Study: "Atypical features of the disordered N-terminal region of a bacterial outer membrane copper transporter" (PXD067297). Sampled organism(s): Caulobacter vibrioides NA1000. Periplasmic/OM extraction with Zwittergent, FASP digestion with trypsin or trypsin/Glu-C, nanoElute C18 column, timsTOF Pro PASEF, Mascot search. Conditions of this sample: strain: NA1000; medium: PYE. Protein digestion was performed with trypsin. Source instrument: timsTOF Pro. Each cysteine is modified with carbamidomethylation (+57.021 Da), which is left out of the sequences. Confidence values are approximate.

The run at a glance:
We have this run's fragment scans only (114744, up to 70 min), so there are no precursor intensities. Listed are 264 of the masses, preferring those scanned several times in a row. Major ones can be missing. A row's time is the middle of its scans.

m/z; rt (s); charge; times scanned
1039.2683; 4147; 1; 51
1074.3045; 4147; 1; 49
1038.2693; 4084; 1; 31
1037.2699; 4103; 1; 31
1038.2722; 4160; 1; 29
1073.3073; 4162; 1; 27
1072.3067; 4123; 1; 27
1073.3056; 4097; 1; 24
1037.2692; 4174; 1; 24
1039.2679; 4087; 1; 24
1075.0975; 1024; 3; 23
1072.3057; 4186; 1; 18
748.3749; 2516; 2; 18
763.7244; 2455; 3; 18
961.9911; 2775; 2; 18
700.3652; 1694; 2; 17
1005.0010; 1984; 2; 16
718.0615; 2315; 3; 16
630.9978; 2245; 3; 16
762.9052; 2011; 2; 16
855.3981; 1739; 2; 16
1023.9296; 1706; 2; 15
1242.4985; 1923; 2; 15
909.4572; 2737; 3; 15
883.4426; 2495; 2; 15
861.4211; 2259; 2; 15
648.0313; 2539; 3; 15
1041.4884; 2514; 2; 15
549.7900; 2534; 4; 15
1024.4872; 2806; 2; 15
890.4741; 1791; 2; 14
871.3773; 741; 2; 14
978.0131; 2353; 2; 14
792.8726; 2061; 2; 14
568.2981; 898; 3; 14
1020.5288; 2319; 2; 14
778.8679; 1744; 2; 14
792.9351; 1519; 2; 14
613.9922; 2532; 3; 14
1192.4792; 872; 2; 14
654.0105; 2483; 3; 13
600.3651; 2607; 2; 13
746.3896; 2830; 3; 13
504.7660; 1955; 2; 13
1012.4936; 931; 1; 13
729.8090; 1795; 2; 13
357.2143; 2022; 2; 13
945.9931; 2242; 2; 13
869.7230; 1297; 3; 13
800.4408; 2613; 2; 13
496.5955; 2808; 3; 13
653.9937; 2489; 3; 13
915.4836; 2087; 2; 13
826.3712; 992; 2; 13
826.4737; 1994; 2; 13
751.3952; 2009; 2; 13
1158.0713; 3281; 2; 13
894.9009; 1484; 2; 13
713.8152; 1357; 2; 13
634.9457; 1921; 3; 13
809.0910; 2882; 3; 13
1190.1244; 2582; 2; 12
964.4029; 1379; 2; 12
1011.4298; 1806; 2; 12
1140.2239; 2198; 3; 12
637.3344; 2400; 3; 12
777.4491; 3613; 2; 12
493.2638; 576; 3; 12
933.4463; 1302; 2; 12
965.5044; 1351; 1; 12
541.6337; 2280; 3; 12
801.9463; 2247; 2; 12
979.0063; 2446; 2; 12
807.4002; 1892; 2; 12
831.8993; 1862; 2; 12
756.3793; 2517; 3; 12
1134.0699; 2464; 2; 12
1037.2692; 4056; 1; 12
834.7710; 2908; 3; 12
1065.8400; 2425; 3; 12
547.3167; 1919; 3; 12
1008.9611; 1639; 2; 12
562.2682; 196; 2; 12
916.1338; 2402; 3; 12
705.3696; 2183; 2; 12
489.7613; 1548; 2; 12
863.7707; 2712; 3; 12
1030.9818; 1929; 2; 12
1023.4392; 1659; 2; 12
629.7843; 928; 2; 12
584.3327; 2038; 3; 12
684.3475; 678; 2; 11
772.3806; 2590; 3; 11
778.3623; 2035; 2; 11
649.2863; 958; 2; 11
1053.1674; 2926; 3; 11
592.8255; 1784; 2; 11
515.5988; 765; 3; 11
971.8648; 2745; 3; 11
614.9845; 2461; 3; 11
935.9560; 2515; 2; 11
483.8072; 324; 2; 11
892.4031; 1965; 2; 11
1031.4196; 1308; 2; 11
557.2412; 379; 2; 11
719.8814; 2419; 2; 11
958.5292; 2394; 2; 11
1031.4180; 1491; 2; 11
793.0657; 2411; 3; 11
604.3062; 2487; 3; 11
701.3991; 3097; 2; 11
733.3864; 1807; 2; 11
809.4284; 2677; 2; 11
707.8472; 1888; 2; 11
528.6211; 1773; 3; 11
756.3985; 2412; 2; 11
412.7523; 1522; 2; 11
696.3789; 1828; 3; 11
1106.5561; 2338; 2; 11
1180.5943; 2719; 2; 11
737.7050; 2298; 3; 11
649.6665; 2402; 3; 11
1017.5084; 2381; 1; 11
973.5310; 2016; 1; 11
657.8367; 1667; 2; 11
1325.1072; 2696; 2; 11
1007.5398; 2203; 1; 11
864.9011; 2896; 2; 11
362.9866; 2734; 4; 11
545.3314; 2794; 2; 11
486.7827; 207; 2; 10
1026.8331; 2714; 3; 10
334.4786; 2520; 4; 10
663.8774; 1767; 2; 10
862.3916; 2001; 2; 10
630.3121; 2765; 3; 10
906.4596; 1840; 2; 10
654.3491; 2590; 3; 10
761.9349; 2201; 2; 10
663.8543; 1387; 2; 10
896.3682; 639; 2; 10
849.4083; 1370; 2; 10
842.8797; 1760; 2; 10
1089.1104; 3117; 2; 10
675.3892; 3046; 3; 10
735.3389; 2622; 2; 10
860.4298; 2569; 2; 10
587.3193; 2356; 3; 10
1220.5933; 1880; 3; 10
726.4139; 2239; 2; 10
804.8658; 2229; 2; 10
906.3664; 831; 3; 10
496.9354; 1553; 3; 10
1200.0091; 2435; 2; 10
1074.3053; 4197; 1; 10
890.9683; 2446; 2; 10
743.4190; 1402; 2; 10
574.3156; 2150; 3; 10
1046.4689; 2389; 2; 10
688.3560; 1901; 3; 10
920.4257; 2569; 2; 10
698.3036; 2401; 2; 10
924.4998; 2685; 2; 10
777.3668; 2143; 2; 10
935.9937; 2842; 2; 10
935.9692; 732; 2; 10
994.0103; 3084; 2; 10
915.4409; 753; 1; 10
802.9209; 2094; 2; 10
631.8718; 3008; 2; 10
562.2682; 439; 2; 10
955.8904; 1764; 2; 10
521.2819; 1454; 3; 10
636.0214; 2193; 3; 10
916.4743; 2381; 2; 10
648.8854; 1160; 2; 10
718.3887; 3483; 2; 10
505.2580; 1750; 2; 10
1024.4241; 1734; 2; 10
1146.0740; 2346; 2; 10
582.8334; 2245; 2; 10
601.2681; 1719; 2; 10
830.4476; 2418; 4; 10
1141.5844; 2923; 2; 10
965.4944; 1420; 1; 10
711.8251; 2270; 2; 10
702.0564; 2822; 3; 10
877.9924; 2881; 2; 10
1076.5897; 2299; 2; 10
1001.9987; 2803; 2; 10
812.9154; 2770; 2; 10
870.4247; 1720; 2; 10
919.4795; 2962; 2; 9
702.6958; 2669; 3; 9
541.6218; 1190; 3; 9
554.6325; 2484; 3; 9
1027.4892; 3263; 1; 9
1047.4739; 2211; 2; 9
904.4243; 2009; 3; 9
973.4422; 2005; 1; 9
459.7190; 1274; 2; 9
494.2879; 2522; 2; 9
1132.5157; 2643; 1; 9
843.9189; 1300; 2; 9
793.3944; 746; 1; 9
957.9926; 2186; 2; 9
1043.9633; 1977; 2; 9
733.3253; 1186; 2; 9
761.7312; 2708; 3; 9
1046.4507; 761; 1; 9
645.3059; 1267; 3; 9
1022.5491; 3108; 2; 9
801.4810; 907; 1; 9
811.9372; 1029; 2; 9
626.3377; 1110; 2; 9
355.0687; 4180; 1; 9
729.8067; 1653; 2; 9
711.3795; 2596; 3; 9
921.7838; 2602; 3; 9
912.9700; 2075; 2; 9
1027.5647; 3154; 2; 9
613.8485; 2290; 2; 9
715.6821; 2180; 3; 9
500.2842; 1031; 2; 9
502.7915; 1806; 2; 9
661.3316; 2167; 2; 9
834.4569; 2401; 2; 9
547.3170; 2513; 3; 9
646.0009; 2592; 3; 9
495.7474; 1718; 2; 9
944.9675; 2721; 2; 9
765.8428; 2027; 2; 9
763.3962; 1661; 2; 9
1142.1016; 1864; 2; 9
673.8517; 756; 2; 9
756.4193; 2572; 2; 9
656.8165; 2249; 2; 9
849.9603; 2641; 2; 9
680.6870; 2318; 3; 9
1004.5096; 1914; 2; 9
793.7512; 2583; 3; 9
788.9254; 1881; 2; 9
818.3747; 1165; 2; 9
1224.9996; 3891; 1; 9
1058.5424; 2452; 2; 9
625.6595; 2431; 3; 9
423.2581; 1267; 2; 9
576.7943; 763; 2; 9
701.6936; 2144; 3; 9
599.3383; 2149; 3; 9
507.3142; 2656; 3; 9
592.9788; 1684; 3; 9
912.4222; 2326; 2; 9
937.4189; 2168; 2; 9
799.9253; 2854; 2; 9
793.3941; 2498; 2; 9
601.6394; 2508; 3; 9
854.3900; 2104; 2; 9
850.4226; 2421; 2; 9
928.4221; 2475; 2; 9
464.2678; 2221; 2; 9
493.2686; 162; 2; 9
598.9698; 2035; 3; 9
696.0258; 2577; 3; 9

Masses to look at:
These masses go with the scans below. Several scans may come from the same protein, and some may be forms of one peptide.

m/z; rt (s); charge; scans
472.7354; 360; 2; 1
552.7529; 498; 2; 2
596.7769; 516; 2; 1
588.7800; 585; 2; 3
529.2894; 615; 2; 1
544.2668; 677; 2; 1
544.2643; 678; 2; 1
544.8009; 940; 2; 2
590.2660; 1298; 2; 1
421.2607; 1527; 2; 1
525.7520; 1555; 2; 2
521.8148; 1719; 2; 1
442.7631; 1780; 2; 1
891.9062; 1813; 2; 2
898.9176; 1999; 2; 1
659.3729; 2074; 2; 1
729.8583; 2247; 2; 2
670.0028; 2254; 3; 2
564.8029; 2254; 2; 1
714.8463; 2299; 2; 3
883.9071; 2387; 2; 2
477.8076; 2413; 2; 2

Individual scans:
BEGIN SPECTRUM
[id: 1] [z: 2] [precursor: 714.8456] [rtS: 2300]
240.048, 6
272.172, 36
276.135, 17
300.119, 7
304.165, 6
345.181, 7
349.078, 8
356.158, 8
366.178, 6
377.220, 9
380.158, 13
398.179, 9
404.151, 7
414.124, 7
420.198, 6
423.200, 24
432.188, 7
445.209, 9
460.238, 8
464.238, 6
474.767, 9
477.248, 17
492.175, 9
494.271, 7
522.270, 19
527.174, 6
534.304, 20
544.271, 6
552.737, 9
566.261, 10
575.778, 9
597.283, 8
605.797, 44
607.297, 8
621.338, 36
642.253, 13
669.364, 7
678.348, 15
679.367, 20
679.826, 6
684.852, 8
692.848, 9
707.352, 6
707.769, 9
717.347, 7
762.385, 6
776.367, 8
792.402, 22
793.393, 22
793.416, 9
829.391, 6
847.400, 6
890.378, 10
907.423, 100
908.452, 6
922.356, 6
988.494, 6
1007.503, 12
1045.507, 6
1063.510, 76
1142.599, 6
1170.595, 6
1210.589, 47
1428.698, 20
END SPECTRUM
Peptide candidates:
1. AFFGVDNGSYVPR (99%)
Protein: M61 glycyl aminopeptidase (CCNA_03146, A0A0H3CCH2)
Peak annotations: 272.172 -> y(2)+, 304.165 -> int FGV, 366.178 -> b(3)+, 423.200 -> b(4)+, 445.209 -> y(8)-H2O++, 522.270 -> b(5)+, 534.304 -> y(4)+, 597.283 -> y(11)-NH3++, 605.797 -> y(11)++, 621.338 -> y(5)+, 678.348 -> y(6)+, 792.402 -> y(7)+, 907.423 -> y(8)+, 988.494 -> y(9)-H2O+, 1045.507 -> y(10)-H2O+, 1063.510 -> y(10)+, 1210.589 -> y(11)+, 1428.698 -> parent+

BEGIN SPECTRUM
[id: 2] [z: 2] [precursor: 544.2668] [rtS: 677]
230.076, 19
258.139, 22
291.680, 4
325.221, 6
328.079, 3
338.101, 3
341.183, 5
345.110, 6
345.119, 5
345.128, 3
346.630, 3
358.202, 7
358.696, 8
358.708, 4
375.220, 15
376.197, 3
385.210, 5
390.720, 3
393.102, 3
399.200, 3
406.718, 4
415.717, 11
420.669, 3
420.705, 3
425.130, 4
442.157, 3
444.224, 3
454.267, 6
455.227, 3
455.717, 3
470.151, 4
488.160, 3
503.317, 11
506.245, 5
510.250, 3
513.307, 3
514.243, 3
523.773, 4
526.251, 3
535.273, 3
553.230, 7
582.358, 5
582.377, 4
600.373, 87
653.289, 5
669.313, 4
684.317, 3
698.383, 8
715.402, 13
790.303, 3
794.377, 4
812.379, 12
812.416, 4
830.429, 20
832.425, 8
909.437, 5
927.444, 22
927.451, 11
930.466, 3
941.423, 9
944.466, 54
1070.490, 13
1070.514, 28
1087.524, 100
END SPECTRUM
Peptide candidates:
1. (+42.01)-TNDDPKVEK (99%)
Protein: Disulfide bond formation protein B (CCNA_02279, A0A0H3CBN9)
Peak annotations: 230.076 -> int ND, 291.680 -> y(5)-H2O++, 325.221 -> int PKV, 341.183 -> int DPK, 358.202 -> y(6)++, 375.220 -> y(3)+, 406.718 -> y(7)-H2O++, 415.717 -> y(7)++, 442.157 -> int NDDP, 454.267 -> int PKVE, 470.151 -> b(4)-H2O+, 488.160 -> b(4)+, 503.317 -> y(4)+, 582.358 -> y(5)-H2O+, 600.373 -> y(5)+, 698.383 -> y(6)-NH3+, 715.402 -> y(6)+, 794.377 -> b(7)-H2O+, 812.379 -> b(7)+, 812.416 -> y(7)-H2O+, 830.429 -> y(7)+, 927.444 -> y(8)-NH3+, 941.423 -> b(8)+, 944.466 -> y(8)+, 1087.524 -> parent+

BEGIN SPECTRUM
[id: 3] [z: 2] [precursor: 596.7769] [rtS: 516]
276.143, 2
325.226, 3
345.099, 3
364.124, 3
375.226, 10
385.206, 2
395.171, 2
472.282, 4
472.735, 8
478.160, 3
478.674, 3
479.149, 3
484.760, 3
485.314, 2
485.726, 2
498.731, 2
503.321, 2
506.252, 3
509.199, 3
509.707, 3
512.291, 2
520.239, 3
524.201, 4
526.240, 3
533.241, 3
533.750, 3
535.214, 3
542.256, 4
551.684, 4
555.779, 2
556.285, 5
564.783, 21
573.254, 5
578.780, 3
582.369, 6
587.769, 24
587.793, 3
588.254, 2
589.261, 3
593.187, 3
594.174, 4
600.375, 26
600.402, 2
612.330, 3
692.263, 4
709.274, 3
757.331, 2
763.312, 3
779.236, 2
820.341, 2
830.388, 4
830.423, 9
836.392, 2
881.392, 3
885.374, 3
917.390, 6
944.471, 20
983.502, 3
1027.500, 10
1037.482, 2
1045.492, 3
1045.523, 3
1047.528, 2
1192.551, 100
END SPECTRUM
Relative to scan 2, the neutral mass is about 105.02 Da heavier. Recurring here: that scan's y(3)+, y(4)+, y(5)+, y(7)+ and y(8)+. Shifted by that mass: scan 2's b(4)+ to 593.187 (b(5)+ here), b(7)+ to 917.390 (b(8)+ here).
Peptide candidates:
1. M(+15.99)TNDDPKVEK (99%)
Protein: Disulfide bond formation protein B (CCNA_02279, A0A0H3CBN9)
Peak annotations: 325.226 -> int PKV, 375.226 -> y(3)+, 472.735 -> y(8)++, 478.160 -> b(4)+, 485.314 -> y(4)-H2O+, 503.321 -> y(4)+, 564.783 -> parent-CH4SO++, 582.369 -> y(5)-H2O+, 587.769 -> parent-H2O++, 593.187 -> b(5)+, 600.375 -> y(5)+, 830.423 -> y(7)+, 917.390 -> b(8)+, 944.471 -> y(8)+, 1027.500 -> y(9)-H2O+, 1045.523 -> y(9)+, 1192.551 -> parent+

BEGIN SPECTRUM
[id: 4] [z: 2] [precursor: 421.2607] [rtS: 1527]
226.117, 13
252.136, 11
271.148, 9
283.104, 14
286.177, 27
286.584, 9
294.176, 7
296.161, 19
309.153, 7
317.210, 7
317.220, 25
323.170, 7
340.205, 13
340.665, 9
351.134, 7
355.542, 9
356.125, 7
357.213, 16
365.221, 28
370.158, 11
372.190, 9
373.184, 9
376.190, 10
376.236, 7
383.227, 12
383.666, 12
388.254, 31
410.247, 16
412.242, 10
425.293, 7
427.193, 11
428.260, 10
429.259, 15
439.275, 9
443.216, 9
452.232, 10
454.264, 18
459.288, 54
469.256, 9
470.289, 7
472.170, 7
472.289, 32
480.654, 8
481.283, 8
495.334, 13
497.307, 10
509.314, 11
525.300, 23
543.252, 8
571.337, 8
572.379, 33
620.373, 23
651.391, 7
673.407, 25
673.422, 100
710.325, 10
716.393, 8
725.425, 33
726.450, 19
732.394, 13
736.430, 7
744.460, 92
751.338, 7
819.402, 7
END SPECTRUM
Peptide candidates:
1. PATLAALGK (99%)
Protein: DNA helicase RecQ (CCNA_03578, A0A0H3CDG4)
Peak annotations: 252.136 -> b(3)-H2O+, 286.177 -> int ATL, 317.220 -> y(3)+, 357.213 -> int ATLA, 365.221 -> b(4)-H2O+, 383.227 -> b(4)+, 388.254 -> y(4)+, 454.264 -> b(5)+, 459.288 -> y(5)+, 497.307 -> a(6)+, 525.300 -> b(6)+, 572.379 -> y(6)+, 620.373 -> b(7)-H2O+, 673.422 -> y(7)+, 726.450 -> y(8)-H2O+, 744.460 -> y(8)+

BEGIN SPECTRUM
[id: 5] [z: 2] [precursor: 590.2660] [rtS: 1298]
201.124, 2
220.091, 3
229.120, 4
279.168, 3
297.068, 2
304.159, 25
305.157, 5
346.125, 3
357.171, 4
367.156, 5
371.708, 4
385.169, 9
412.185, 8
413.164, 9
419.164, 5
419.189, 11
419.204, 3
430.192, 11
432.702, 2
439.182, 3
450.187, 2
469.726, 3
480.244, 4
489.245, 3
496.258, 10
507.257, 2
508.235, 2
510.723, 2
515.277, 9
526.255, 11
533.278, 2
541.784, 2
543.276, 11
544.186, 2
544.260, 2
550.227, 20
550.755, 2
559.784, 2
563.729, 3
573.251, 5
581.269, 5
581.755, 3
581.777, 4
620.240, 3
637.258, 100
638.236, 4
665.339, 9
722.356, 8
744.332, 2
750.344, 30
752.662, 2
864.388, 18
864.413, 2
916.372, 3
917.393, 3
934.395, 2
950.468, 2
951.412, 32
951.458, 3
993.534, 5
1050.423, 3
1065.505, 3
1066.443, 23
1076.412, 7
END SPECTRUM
Peptide candidates:
1. LDSNISMDER (99%)
Protein: DNA helicase RecQ (CCNA_03578, A0A0H3CDG4)
Peak annotations: 201.124 -> a(2)+, 229.120 -> b(2)+, 304.159 -> y(2)+, 367.156 -> y(6)-NH3++, 412.185 -> b(4)-H2O+, 413.164 -> b(4)-NH3+, 419.189 -> y(3)+, 430.192 -> b(4)+, 432.702 -> y(7)++, 526.255 -> b(5)-NH3+, 543.276 -> b(5)+, 550.227 -> y(4)+, 581.269 -> parent-H2O++, 581.755 -> parent-NH3++, 620.240 -> y(5)-NH3+, 637.258 -> y(5)+, 744.332 -> b(7)-NH3+, 750.344 -> y(6)+, 864.388 -> y(7)+, 934.395 -> y(8)-NH3+, 951.412 -> y(8)+, 1066.443 -> y(9)+
Probably mixed in: TEDLGGSQFAR/2 at m/z 590.78, with 346.125 -> b(3)+, 573.251 -> b(6)+, 665.339 -> y(6)+, 722.356 -> y(7)+, 950.468 -> y(9)+

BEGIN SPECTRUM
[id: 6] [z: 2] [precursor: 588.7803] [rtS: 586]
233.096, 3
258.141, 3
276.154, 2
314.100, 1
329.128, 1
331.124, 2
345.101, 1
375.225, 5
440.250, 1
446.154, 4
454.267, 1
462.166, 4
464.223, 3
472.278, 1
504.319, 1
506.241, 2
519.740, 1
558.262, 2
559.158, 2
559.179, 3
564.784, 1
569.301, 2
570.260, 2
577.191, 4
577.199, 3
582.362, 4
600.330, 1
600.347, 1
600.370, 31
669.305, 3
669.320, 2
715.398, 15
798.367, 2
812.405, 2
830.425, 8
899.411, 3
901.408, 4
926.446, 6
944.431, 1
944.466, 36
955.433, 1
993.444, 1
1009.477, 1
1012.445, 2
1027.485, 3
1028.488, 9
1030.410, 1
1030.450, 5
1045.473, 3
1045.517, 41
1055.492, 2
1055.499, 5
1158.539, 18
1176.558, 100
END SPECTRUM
Compared with scan 3, the neutral mass is about 15.99 Da lighter. Recurring here: that scan's y(3)+, y(5)+, y(7)+, y(8)+ and y(9)+. Shifted by that mass: that scan's b(4)+ to 462.166, b(5)+ to 577.191, b(8)+ to 901.408.
Peptide candidates:
1. MTNDDPKVEK (99%)
Protein: Disulfide bond formation protein B (CCNA_02279, A0A0H3CBN9)
Peak annotations: 233.096 -> b(2)+, 276.154 -> y(2)+, 329.128 -> b(3)-H2O+, 331.124 -> int TND, 345.101 -> int NDD, 375.225 -> y(3)+, 440.250 -> int DPKV, 446.154 -> int TNDD, 454.267 -> int PKVE, 462.166 -> b(4)+, 464.223 -> y(8)-NH3++, 559.179 -> b(5)-H2O+, 577.191 -> b(5)+, 582.362 -> y(5)-H2O+, 600.370 -> y(5)+, 715.398 -> y(6)+, 812.405 -> y(7)-H2O+, 830.425 -> y(7)+, 901.408 -> b(8)+, 944.466 -> y(8)+, 1012.445 -> b(9)-H2O+, 1028.488 -> y(9)-NH3+, 1030.450 -> b(9)+, 1045.517 -> y(9)+, 1176.558 -> parent+

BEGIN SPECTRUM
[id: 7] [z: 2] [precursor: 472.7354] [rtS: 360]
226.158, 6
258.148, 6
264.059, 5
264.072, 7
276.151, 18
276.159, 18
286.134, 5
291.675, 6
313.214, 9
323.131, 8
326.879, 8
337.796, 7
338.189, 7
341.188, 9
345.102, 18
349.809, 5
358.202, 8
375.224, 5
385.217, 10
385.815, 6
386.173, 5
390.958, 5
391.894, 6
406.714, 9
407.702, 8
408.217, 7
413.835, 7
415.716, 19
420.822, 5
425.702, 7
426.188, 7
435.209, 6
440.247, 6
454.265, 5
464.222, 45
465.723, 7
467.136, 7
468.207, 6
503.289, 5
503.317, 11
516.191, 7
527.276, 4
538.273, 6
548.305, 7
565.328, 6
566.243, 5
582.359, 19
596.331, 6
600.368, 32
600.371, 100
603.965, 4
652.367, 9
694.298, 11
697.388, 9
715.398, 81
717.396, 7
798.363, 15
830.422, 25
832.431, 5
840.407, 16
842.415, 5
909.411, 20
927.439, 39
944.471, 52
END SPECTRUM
Compared with scan 6, this peptide measures about 232.09 Da lighter. Recurring here: that scan's y(2)+, y(3)+, y(5)+, y(6)+ and y(7)+. Shifted by that mass: scan 6's b(5)+ to 345.102 (b(3)+ here), b(9)+ to 798.363 (b(7)+ here).
Peptide candidates:
1. NDDPKVEK (99%)
Protein: Disulfide bond formation protein B (CCNA_02279, A0A0H3CBN9)
Peak annotations: 258.148 -> y(2)-H2O+, 276.159 -> y(2)+, 345.102 -> b(3)+, 358.202 -> y(6)++, 375.224 -> y(3)+, 406.714 -> y(7)-H2O++, 415.716 -> y(7)++, 440.247 -> int DPKV, 454.265 -> int PKVE, 464.222 -> parent-NH3++, 503.317 -> y(4)+, 582.359 -> y(5)-H2O+, 600.371 -> y(5)+, 697.388 -> y(6)-H2O+, 715.398 -> y(6)+, 798.363 -> b(7)+, 830.422 -> y(7)+, 944.471 -> parent+

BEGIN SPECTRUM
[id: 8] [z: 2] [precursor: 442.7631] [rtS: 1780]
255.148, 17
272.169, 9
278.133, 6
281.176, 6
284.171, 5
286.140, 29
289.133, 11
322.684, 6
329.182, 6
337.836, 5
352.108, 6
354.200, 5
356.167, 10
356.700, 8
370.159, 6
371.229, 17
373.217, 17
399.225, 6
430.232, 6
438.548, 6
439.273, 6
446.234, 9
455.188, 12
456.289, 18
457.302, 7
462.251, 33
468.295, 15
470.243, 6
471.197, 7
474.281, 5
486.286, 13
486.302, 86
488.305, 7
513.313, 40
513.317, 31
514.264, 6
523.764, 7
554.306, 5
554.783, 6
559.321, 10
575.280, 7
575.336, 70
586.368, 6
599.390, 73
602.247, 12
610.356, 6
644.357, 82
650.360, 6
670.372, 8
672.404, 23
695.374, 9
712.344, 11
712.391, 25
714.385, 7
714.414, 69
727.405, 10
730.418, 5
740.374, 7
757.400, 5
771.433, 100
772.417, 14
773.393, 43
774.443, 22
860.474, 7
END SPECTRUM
Peptide candidates:
1. LGDILTPR (99%)
Protein: M61 glycyl aminopeptidase (CCNA_03146, A0A0H3CCH2)
Peak annotations: 255.148 -> y(2)-NH3+, 272.169 -> y(2)+, 286.140 -> b(3)+, 371.229 -> a(4)+, 373.217 -> y(3)+, 399.225 -> b(4)+, 468.295 -> y(4)-H2O+, 486.302 -> y(4)+, 599.390 -> y(5)+, 714.414 -> y(6)+, 771.433 -> y(7)+
Probably mixed in: LEMGPLAR/2 at m/z 443.74, with 456.289 -> y(4)+, 513.313 -> y(5)+, 644.357 -> y(6)+, 773.393 -> y(7)+

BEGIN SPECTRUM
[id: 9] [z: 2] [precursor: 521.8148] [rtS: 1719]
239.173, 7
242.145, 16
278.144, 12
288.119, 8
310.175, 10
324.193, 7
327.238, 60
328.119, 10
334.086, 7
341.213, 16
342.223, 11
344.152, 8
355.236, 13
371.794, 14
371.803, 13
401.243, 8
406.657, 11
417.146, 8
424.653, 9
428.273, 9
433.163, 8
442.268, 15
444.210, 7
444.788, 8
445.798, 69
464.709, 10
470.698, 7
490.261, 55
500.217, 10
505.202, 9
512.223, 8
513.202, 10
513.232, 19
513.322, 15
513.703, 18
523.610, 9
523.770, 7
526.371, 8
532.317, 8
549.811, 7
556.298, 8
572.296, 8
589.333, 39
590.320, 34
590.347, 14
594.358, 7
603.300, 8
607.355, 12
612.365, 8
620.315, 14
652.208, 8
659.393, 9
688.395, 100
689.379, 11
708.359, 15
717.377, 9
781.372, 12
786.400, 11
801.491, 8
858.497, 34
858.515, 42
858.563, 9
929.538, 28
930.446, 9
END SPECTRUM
Peptide candidates:
1. LAGLVVTANGK (99%)
Protein: M61 glycyl aminopeptidase (CCNA_03146, A0A0H3CCH2)
Peak annotations: 242.145 -> b(3)+, 327.238 -> a(4)+, 355.236 -> b(4)+, 401.243 -> y(8)++, 490.261 -> y(5)+, 572.296 -> y(6)-NH3+, 589.333 -> y(6)+, 688.395 -> y(7)+, 801.491 -> y(8)+, 858.497 -> y(9)+, 929.538 -> y(10)+

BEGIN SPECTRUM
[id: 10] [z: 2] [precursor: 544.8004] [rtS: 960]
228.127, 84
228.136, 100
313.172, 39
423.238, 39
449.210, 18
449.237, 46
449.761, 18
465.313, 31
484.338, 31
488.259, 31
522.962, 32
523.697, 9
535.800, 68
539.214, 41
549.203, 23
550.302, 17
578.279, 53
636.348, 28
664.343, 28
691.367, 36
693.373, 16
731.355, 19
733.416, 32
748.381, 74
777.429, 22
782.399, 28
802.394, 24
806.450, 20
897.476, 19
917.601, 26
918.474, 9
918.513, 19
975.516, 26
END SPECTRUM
Peptide candidates:
1. LGGIGLEHHR (99%)
Protein: M61 glycyl aminopeptidase (CCNA_03146, A0A0H3CCH2)
Peak annotations: 228.136 -> b(3)+, 449.237 -> y(3)+, 488.259 -> y(9)++, 535.800 -> parent-H2O++, 578.279 -> y(4)+, 691.367 -> y(5)+, 731.355 -> y(6)-NH3+, 748.381 -> y(6)+, 777.429 -> b(8)+, 918.474 -> y(8)+, 975.516 -> y(9)+

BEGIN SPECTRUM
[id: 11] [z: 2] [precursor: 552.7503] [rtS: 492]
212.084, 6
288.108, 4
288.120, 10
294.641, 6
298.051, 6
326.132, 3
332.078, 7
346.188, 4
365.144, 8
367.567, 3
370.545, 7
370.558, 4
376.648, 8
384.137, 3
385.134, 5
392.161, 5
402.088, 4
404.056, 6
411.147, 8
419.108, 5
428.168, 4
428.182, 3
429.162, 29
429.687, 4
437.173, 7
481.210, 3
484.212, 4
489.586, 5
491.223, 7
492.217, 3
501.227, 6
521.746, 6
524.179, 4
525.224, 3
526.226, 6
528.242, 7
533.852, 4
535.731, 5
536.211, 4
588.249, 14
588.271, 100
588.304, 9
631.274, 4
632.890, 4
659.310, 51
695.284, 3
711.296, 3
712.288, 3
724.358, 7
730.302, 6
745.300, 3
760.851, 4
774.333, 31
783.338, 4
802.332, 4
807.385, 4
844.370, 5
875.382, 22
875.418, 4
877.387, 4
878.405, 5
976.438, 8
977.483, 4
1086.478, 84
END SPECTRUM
Peptide candidates:
1. QTTDAPDSGGR (99%)
Protein: DNA helicase RecQ (CCNA_03578, A0A0H3CDG4)
Peak annotations: 288.120 -> int TDA, 294.641 -> y(6)++, 428.182 -> b(4)-H2O+, 429.162 -> b(4)-NH3+, 429.687 -> y(9)-NH3++, 491.223 -> y(5)+, 588.271 -> y(6)+, 659.310 -> y(7)+, 711.296 -> b(7)-H2O+, 712.288 -> b(7)-NH3+, 774.333 -> y(8)+, 875.382 -> y(9)+, 976.438 -> y(10)+

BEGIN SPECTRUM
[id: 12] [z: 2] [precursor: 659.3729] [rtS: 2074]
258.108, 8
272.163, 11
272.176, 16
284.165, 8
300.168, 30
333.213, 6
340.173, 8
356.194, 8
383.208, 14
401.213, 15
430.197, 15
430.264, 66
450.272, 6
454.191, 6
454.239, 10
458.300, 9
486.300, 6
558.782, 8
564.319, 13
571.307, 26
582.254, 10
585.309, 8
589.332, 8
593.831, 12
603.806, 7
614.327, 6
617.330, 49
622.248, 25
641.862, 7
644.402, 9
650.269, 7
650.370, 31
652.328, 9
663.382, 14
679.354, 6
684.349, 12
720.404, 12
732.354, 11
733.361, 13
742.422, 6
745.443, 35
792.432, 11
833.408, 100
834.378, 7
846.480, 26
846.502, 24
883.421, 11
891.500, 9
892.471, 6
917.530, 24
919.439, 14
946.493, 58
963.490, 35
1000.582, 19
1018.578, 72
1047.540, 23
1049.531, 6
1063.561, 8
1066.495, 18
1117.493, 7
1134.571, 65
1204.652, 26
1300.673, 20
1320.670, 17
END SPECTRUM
Peptide candidates:
1. IWTATTTIPVSK (99%)
Protein: M61 glycyl aminopeptidase (CCNA_03146, A0A0H3CCH2)
Peak annotations: 272.176 -> a(2)+, 300.168 -> b(2)+, 333.213 -> y(3)+, 383.208 -> b(3)-H2O+, 401.213 -> b(3)+, 430.264 -> y(4)+, 454.239 -> b(4)-H2O+, 593.831 -> y(11)-H2O++, 644.402 -> y(6)+, 650.370 -> parent-H2O++, 745.443 -> y(7)+, 846.502 -> y(8)+, 917.530 -> y(9)+, 1000.582 -> y(10)-H2O+, 1018.578 -> y(10)+, 1204.652 -> y(11)+
Probably mixed in: LASTLTDPEMLK/2 at m/z 659.85, with 617.330 -> y(5)+, 732.354 -> y(6)+, 833.408 -> y(7)+, 946.493 -> y(8)+, 1047.540 -> y(9)+, 1134.571 -> y(10)+

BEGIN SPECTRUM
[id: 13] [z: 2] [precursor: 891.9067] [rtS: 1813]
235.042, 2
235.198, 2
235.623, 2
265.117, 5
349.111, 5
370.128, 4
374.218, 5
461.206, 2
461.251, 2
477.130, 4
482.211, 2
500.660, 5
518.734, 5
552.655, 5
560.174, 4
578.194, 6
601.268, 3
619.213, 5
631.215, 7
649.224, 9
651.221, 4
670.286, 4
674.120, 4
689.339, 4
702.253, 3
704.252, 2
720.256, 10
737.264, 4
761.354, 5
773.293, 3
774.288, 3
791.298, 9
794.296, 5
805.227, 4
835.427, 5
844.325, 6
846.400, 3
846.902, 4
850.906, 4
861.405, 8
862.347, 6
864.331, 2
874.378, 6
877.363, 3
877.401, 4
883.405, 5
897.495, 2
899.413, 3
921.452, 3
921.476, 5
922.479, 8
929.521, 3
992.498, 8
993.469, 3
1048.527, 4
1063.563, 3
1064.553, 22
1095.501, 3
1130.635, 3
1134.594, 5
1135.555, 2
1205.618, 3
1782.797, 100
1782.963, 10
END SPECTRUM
Peptide candidates:
1. TCSGGDAAAASNLEAM(+15.99)LK (90%)
Protein: Disulfide bond formation protein B (CCNA_02279, A0A0H3CBN9)
Peak annotations: 349.111 -> b(3)+, 461.206 -> int LEAM(+15.99), 461.251 -> y(4)-NH3+, 560.174 -> b(6)-H2O+, 578.194 -> b(6)+, 631.215 -> b(7)-H2O+, 649.224 -> b(7)+, 689.339 -> y(14)++, 702.253 -> b(8)-H2O+, 720.256 -> b(8)+, 761.354 -> y(16)++, 773.293 -> b(9)-H2O+, 791.298 -> b(9)+, 844.325 -> b(10)-H2O+, 862.347 -> b(10)+, 883.405 -> parent-NH3++, 921.476 -> y(8)+, 992.498 -> y(9)+, 1063.563 -> y(10)+, 1134.594 -> y(11)+, 1205.618 -> y(12)+, 1782.797 -> parent+

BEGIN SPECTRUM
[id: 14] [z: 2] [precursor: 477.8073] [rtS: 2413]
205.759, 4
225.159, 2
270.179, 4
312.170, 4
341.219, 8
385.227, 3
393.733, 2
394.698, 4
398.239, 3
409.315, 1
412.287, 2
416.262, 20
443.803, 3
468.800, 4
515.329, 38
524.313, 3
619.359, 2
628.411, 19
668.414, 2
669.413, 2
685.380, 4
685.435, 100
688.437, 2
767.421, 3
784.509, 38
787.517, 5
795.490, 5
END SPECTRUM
Peptide candidates:
1. GLVGLVLQR (99%)
Protein: Disulfide bond formation protein B (CCNA_02279, A0A0H3CBN9)
Peak annotations: 270.179 -> b(3)+, 341.219 -> int VLQ, 416.262 -> y(3)+, 468.800 -> parent-H2O++, 515.329 -> y(4)+, 628.411 -> y(5)+, 668.414 -> y(6)-NH3+, 685.435 -> y(6)+, 784.509 -> y(7)+

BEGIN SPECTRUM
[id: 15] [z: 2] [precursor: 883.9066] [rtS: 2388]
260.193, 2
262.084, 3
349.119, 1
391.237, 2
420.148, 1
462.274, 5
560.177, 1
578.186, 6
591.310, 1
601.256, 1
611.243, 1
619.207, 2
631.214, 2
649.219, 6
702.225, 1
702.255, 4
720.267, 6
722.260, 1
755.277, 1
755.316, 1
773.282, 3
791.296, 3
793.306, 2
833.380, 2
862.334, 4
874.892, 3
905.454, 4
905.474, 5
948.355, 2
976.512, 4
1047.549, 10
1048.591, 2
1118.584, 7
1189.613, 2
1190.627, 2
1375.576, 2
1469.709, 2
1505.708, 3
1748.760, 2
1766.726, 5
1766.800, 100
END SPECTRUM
Against scan 13, this peptide measures about 16.00 Da lighter. Shared peaks include scan 13's b(3)+, b(6)+, b(7)+, b(8)+, b(9)+ and b(10)+. Shifted by that mass: that scan's y(8)+ to 905.474, y(9)+ to 976.512, y(10)+ to 1047.549, y(11)+ to 1118.584, y(12)+ to 1189.613.
Peptide candidates:
1. TCSGGDAAAASNLEAMLK (99%)
Protein: Disulfide bond formation protein B (CCNA_02279, A0A0H3CBN9)
Peak annotations: 260.193 -> y(2)+, 262.084 -> b(2)+, 349.119 -> b(3)+, 391.237 -> y(3)+, 462.274 -> y(4)+, 560.177 -> b(6)-H2O+, 578.186 -> b(6)+, 591.310 -> y(5)+, 631.214 -> b(7)-H2O+, 649.219 -> b(7)+, 702.255 -> b(8)-H2O+, 720.267 -> b(8)+, 773.282 -> b(9)-H2O+, 791.296 -> b(9)+, 833.380 -> y(17)++, 862.334 -> b(10)+, 874.892 -> parent-H2O++, 905.474 -> y(8)+, 976.512 -> y(9)+, 1047.549 -> y(10)+, 1118.584 -> y(11)+, 1189.613 -> y(12)+, 1766.800 -> parent+

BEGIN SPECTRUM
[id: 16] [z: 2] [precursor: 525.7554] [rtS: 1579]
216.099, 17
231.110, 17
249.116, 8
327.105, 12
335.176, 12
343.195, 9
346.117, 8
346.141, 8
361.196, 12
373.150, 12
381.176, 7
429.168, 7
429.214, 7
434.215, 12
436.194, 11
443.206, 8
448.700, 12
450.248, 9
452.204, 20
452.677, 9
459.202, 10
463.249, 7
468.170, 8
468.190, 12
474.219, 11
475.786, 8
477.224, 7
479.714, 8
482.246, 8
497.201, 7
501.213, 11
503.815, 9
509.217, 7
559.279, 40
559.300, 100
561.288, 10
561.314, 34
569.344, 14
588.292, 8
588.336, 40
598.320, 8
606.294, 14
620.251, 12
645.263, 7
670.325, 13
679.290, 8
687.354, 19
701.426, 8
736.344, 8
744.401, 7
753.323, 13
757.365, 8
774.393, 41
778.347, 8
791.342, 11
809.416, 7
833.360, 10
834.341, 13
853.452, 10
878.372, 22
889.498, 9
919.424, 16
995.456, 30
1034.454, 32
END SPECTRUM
Peptide candidates:
1. EFSQPTWR (98%)
Protein: DNA helicase RecQ (CCNA_03578, A0A0H3CDG4)
Peak annotations: 335.176 -> y(5)-H2O++, 346.141 -> b(3)-H2O+, 361.196 -> y(2)+, 559.300 -> y(4)+, 670.325 -> y(5)-NH3+, 687.354 -> y(5)+, 757.365 -> y(6)-NH3+, 774.393 -> y(6)+

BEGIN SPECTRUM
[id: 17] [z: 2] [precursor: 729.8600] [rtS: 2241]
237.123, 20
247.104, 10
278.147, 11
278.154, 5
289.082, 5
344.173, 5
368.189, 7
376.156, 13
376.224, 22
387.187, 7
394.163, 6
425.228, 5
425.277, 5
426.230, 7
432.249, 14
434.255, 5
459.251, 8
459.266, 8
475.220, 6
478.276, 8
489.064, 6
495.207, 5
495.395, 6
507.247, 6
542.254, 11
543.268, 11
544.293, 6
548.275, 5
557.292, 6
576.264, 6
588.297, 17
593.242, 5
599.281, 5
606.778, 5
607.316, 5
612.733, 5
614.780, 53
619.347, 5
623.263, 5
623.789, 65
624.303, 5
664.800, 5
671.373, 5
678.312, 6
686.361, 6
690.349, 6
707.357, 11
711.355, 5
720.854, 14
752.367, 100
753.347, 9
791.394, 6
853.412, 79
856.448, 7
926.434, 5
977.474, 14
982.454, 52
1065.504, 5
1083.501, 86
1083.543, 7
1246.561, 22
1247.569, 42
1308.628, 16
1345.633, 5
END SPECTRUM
Peptide candidates:
1. LVYTETPTEFMK (99%)
Protein: M61 glycyl aminopeptidase (CCNA_03146, A0A0H3CCH2)
Peak annotations: 278.154 -> y(2)+, 376.224 -> b(3)+, 394.163 -> int YTE, 425.228 -> y(3)+, 459.266 -> b(4)-H2O+, 475.220 -> int PTEF, 495.207 -> int YTET, 542.254 -> y(9)++, 588.297 -> b(5)-H2O+, 614.780 -> y(10)-H2O++, 623.789 -> y(10)++, 664.800 -> y(11)-NH3++, 707.357 -> b(6)+, 720.854 -> parent-H2O++, 752.367 -> y(6)+, 853.412 -> y(7)+, 982.454 -> y(8)+, 1065.504 -> y(9)-H2O+, 1083.501 -> y(9)+, 1246.561 -> y(10)+, 1345.633 -> y(11)+

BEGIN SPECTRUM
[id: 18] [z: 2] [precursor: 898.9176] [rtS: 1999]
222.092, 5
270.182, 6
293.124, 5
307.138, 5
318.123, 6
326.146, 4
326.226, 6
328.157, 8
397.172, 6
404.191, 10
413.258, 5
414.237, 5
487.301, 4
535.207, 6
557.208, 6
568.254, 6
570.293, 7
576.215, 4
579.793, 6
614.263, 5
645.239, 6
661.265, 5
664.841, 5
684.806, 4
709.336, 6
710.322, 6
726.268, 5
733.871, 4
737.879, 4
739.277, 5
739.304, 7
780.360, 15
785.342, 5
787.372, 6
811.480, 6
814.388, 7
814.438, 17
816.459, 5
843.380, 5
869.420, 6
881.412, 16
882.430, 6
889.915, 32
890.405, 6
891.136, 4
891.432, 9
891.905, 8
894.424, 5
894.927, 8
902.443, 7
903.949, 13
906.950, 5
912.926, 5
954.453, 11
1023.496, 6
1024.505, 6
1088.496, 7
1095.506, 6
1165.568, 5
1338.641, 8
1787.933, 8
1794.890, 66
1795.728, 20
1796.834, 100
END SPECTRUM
Peptide candidates:
1. QQAMDSIAATAAAYDNR (99%)
Protein: M61 glycyl aminopeptidase (CCNA_03146, A0A0H3CCH2)
Peak annotations: 328.157 -> b(3)+, 404.191 -> y(3)+, 557.208 -> b(5)-NH3+, 661.265 -> b(6)+, 709.336 -> y(6)+, 780.360 -> y(7)+, 881.412 -> y(8)+, 889.915 -> parent-H2O++, 890.405 -> parent-NH3++, 1023.496 -> y(10)+, 1024.505 -> y(10)+ iso1, 1088.496 -> b(11)+, 1338.641 -> y(13)+, 1796.834 -> parent+

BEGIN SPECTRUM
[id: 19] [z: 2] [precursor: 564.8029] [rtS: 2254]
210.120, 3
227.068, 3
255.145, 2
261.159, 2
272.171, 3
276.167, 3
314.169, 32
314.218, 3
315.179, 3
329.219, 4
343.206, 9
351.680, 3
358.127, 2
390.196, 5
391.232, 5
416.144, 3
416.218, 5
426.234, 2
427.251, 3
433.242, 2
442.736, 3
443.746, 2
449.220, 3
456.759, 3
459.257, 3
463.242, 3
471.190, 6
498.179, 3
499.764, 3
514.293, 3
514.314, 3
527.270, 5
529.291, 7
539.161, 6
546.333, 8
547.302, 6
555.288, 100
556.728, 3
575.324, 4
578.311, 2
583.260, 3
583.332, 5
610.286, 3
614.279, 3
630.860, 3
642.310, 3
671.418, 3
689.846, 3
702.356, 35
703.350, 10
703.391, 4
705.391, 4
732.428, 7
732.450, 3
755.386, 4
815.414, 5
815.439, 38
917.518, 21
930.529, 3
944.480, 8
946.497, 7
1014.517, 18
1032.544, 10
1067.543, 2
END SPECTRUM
Peptide candidates:
1. LAELFPDAPR (99%)
Protein: DNA helicase RecQ (CCNA_03578, A0A0H3CDG4)
Peak annotations: 255.145 -> y(2)-NH3+, 261.159 -> int LF, 272.171 -> y(2)+, 314.169 -> b(3)+, 343.206 -> y(3)+, 351.680 -> y(6)++, 427.251 -> b(4)+, 555.288 -> y(5)+, 702.356 -> y(6)+, 815.439 -> y(7)+, 944.480 -> y(8)+

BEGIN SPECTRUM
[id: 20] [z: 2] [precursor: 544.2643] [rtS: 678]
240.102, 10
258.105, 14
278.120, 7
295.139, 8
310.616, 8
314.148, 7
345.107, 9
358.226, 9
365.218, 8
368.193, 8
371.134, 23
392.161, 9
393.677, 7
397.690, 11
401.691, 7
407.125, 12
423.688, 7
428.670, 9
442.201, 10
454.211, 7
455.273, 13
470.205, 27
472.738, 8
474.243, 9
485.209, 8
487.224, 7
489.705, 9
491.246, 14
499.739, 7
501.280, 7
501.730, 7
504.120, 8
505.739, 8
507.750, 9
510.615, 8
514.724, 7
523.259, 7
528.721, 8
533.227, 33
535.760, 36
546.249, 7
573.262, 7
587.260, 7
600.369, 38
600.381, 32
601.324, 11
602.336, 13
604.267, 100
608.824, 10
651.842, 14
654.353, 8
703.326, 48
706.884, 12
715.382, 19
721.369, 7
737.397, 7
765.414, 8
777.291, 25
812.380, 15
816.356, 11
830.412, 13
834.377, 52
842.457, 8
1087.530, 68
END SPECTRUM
The same precursor as scan 2 and at about the same time. Recurring here: that scan's b(7)+, y(5)+ and y(7)+.
Peptide candidates:
1. (+42.01)-TNDDPKVEK (90%)
Protein: Disulfide bond formation protein B (CCNA_02279, A0A0H3CBN9)
Peak annotations: 240.102 -> b(2)-H2O+, 258.105 -> b(2)+, 397.690 -> b(7)-H2O++, 472.738 -> y(8)++, 535.760 -> parent-NH3++, 600.369 -> y(5)+, 812.380 -> b(7)+, 830.412 -> y(7)+

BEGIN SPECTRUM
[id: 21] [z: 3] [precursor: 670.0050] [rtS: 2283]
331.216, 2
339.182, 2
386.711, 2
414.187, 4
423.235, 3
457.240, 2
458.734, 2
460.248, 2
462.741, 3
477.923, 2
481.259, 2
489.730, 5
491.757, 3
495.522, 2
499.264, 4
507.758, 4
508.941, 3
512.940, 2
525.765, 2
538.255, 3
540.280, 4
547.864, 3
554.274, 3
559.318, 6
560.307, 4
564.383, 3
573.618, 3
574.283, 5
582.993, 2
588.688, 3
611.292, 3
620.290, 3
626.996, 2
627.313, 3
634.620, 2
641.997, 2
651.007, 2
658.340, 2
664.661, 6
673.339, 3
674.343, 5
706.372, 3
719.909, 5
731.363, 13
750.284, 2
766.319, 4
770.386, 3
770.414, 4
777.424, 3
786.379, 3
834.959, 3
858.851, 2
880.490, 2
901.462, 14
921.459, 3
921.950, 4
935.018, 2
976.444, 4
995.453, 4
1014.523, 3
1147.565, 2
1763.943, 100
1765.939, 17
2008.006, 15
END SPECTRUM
Peptide candidates:
1. EDPNDGRPLIGLGDVEGVR (90%)
Protein: DNA helicase RecQ (CCNA_03578, A0A0H3CDG4)
Peak annotations: 460.248 -> y(4)+, 499.264 -> y(10)-NH3++, 554.274 -> b(10)++, 559.318 -> y(5)+, 674.343 -> y(6)+, 731.363 -> y(7)+, 766.319 -> b(7)-H2O+, 901.462 -> y(9)+, 976.444 -> b(9)-H2O+, 1763.943 -> y(17)+, 2008.006 -> parent+

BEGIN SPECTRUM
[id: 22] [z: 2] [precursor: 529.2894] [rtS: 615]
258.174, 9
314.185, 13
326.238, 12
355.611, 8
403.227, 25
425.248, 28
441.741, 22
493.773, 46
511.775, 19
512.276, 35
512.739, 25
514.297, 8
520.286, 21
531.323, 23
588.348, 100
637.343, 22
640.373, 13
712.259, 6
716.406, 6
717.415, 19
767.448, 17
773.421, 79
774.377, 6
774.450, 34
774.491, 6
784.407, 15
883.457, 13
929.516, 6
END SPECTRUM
Peptide candidates:
1. AGGVGQGKLDR (99%)
Protein: DNA helicase RecQ (CCNA_03578, A0A0H3CDG4)
Peak annotations: 314.185 -> int QGK, 403.227 -> y(3)+, 493.773 -> y(10)++, 514.297 -> y(4)-NH3+, 520.286 -> parent-H2O++, 531.323 -> y(4)+, 588.348 -> y(5)+, 637.343 -> b(8)-H2O+, 716.406 -> y(6)+, 773.421 -> y(7)+, 883.457 -> b(10)+, 929.516 -> y(9)+

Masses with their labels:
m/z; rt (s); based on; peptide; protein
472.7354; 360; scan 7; NDDPKVEK; Disulfide bond formation protein B (A0A0H3CBN9)
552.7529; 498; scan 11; QTTDAPDSGGR; DNA helicase RecQ (A0A0H3CDG4)
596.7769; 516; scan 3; M(+15.99)TNDDPKVEK; Disulfide bond formation protein B (A0A0H3CBN9)
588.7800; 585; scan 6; MTNDDPKVEK; Disulfide bond formation protein B (A0A0H3CBN9)
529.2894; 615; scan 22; AGGVGQGKLDR; DNA helicase RecQ (A0A0H3CDG4)
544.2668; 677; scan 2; (+42.01)-TNDDPKVEK; Disulfide bond formation protein B (A0A0H3CBN9)
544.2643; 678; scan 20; (+42.01)-TNDDPKVEK; Disulfide bond formation protein B (A0A0H3CBN9)
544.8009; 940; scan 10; LGGIGLEHHR; M61 glycyl aminopeptidase (A0A0H3CCH2)
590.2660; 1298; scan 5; LDSNISMDER; DNA helicase RecQ (A0A0H3CDG4)
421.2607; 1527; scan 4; PATLAALGK; DNA helicase RecQ (A0A0H3CDG4)
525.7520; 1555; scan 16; EFSQPTWR; DNA helicase RecQ (A0A0H3CDG4)
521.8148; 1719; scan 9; LAGLVVTANGK; M61 glycyl aminopeptidase (A0A0H3CCH2)
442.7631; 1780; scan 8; LGDILTPR; M61 glycyl aminopeptidase (A0A0H3CCH2)
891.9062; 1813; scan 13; TCSGGDAAAASNLEAM(+15.99)LK; Disulfide bond formation protein B (A0A0H3CBN9)
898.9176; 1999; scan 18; QQAMDSIAATAAAYDNR; M61 glycyl aminopeptidase (A0A0H3CCH2)
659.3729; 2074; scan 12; IWTATTTIPVSK; M61 glycyl aminopeptidase (A0A0H3CCH2)
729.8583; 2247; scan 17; LVYTETPTEFMK; M61 glycyl aminopeptidase (A0A0H3CCH2)
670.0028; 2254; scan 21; EDPNDGRPLIGLGDVEGVR; DNA helicase RecQ (A0A0H3CDG4)
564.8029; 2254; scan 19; LAELFPDAPR; DNA helicase RecQ (A0A0H3CDG4)
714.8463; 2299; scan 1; AFFGVDNGSYVPR; M61 glycyl aminopeptidase (A0A0H3CCH2)
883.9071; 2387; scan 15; TCSGGDAAAASNLEAMLK; Disulfide bond formation protein B (A0A0H3CBN9)
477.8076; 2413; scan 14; GLVGLVLQR; Disulfide bond formation protein B (A0A0H3CBN9)

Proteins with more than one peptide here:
- Scans 1, 8, 9, 10, 12, 17 and 18: 7 peptides of M61 glycyl aminopeptidase (CCNA_03146, A0A0H3CCH2). These scans cover residues 70-81, 106-116, 297-306, 386-402, 467-479, 525-536 and 645-652 of its 653 residues.
- Scans 2, 3, 6, 7, 13, 14, 15 and 20: 5 peptides of Disulfide bond formation protein B (CCNA_02279, A0A0H3CBN9). These scans cover residues 1-10, 93-101 and 143-160 of its 209 residues.
- Scans 4, 5, 11, 16, 19, 21 and 22: 7 peptides of DNA helicase RecQ (CCNA_03578, A0A0H3CDG4). These scans cover residues 95-104, 168-177, 463-470, 484-502, 515-525 and 584-603 of its 615 residues.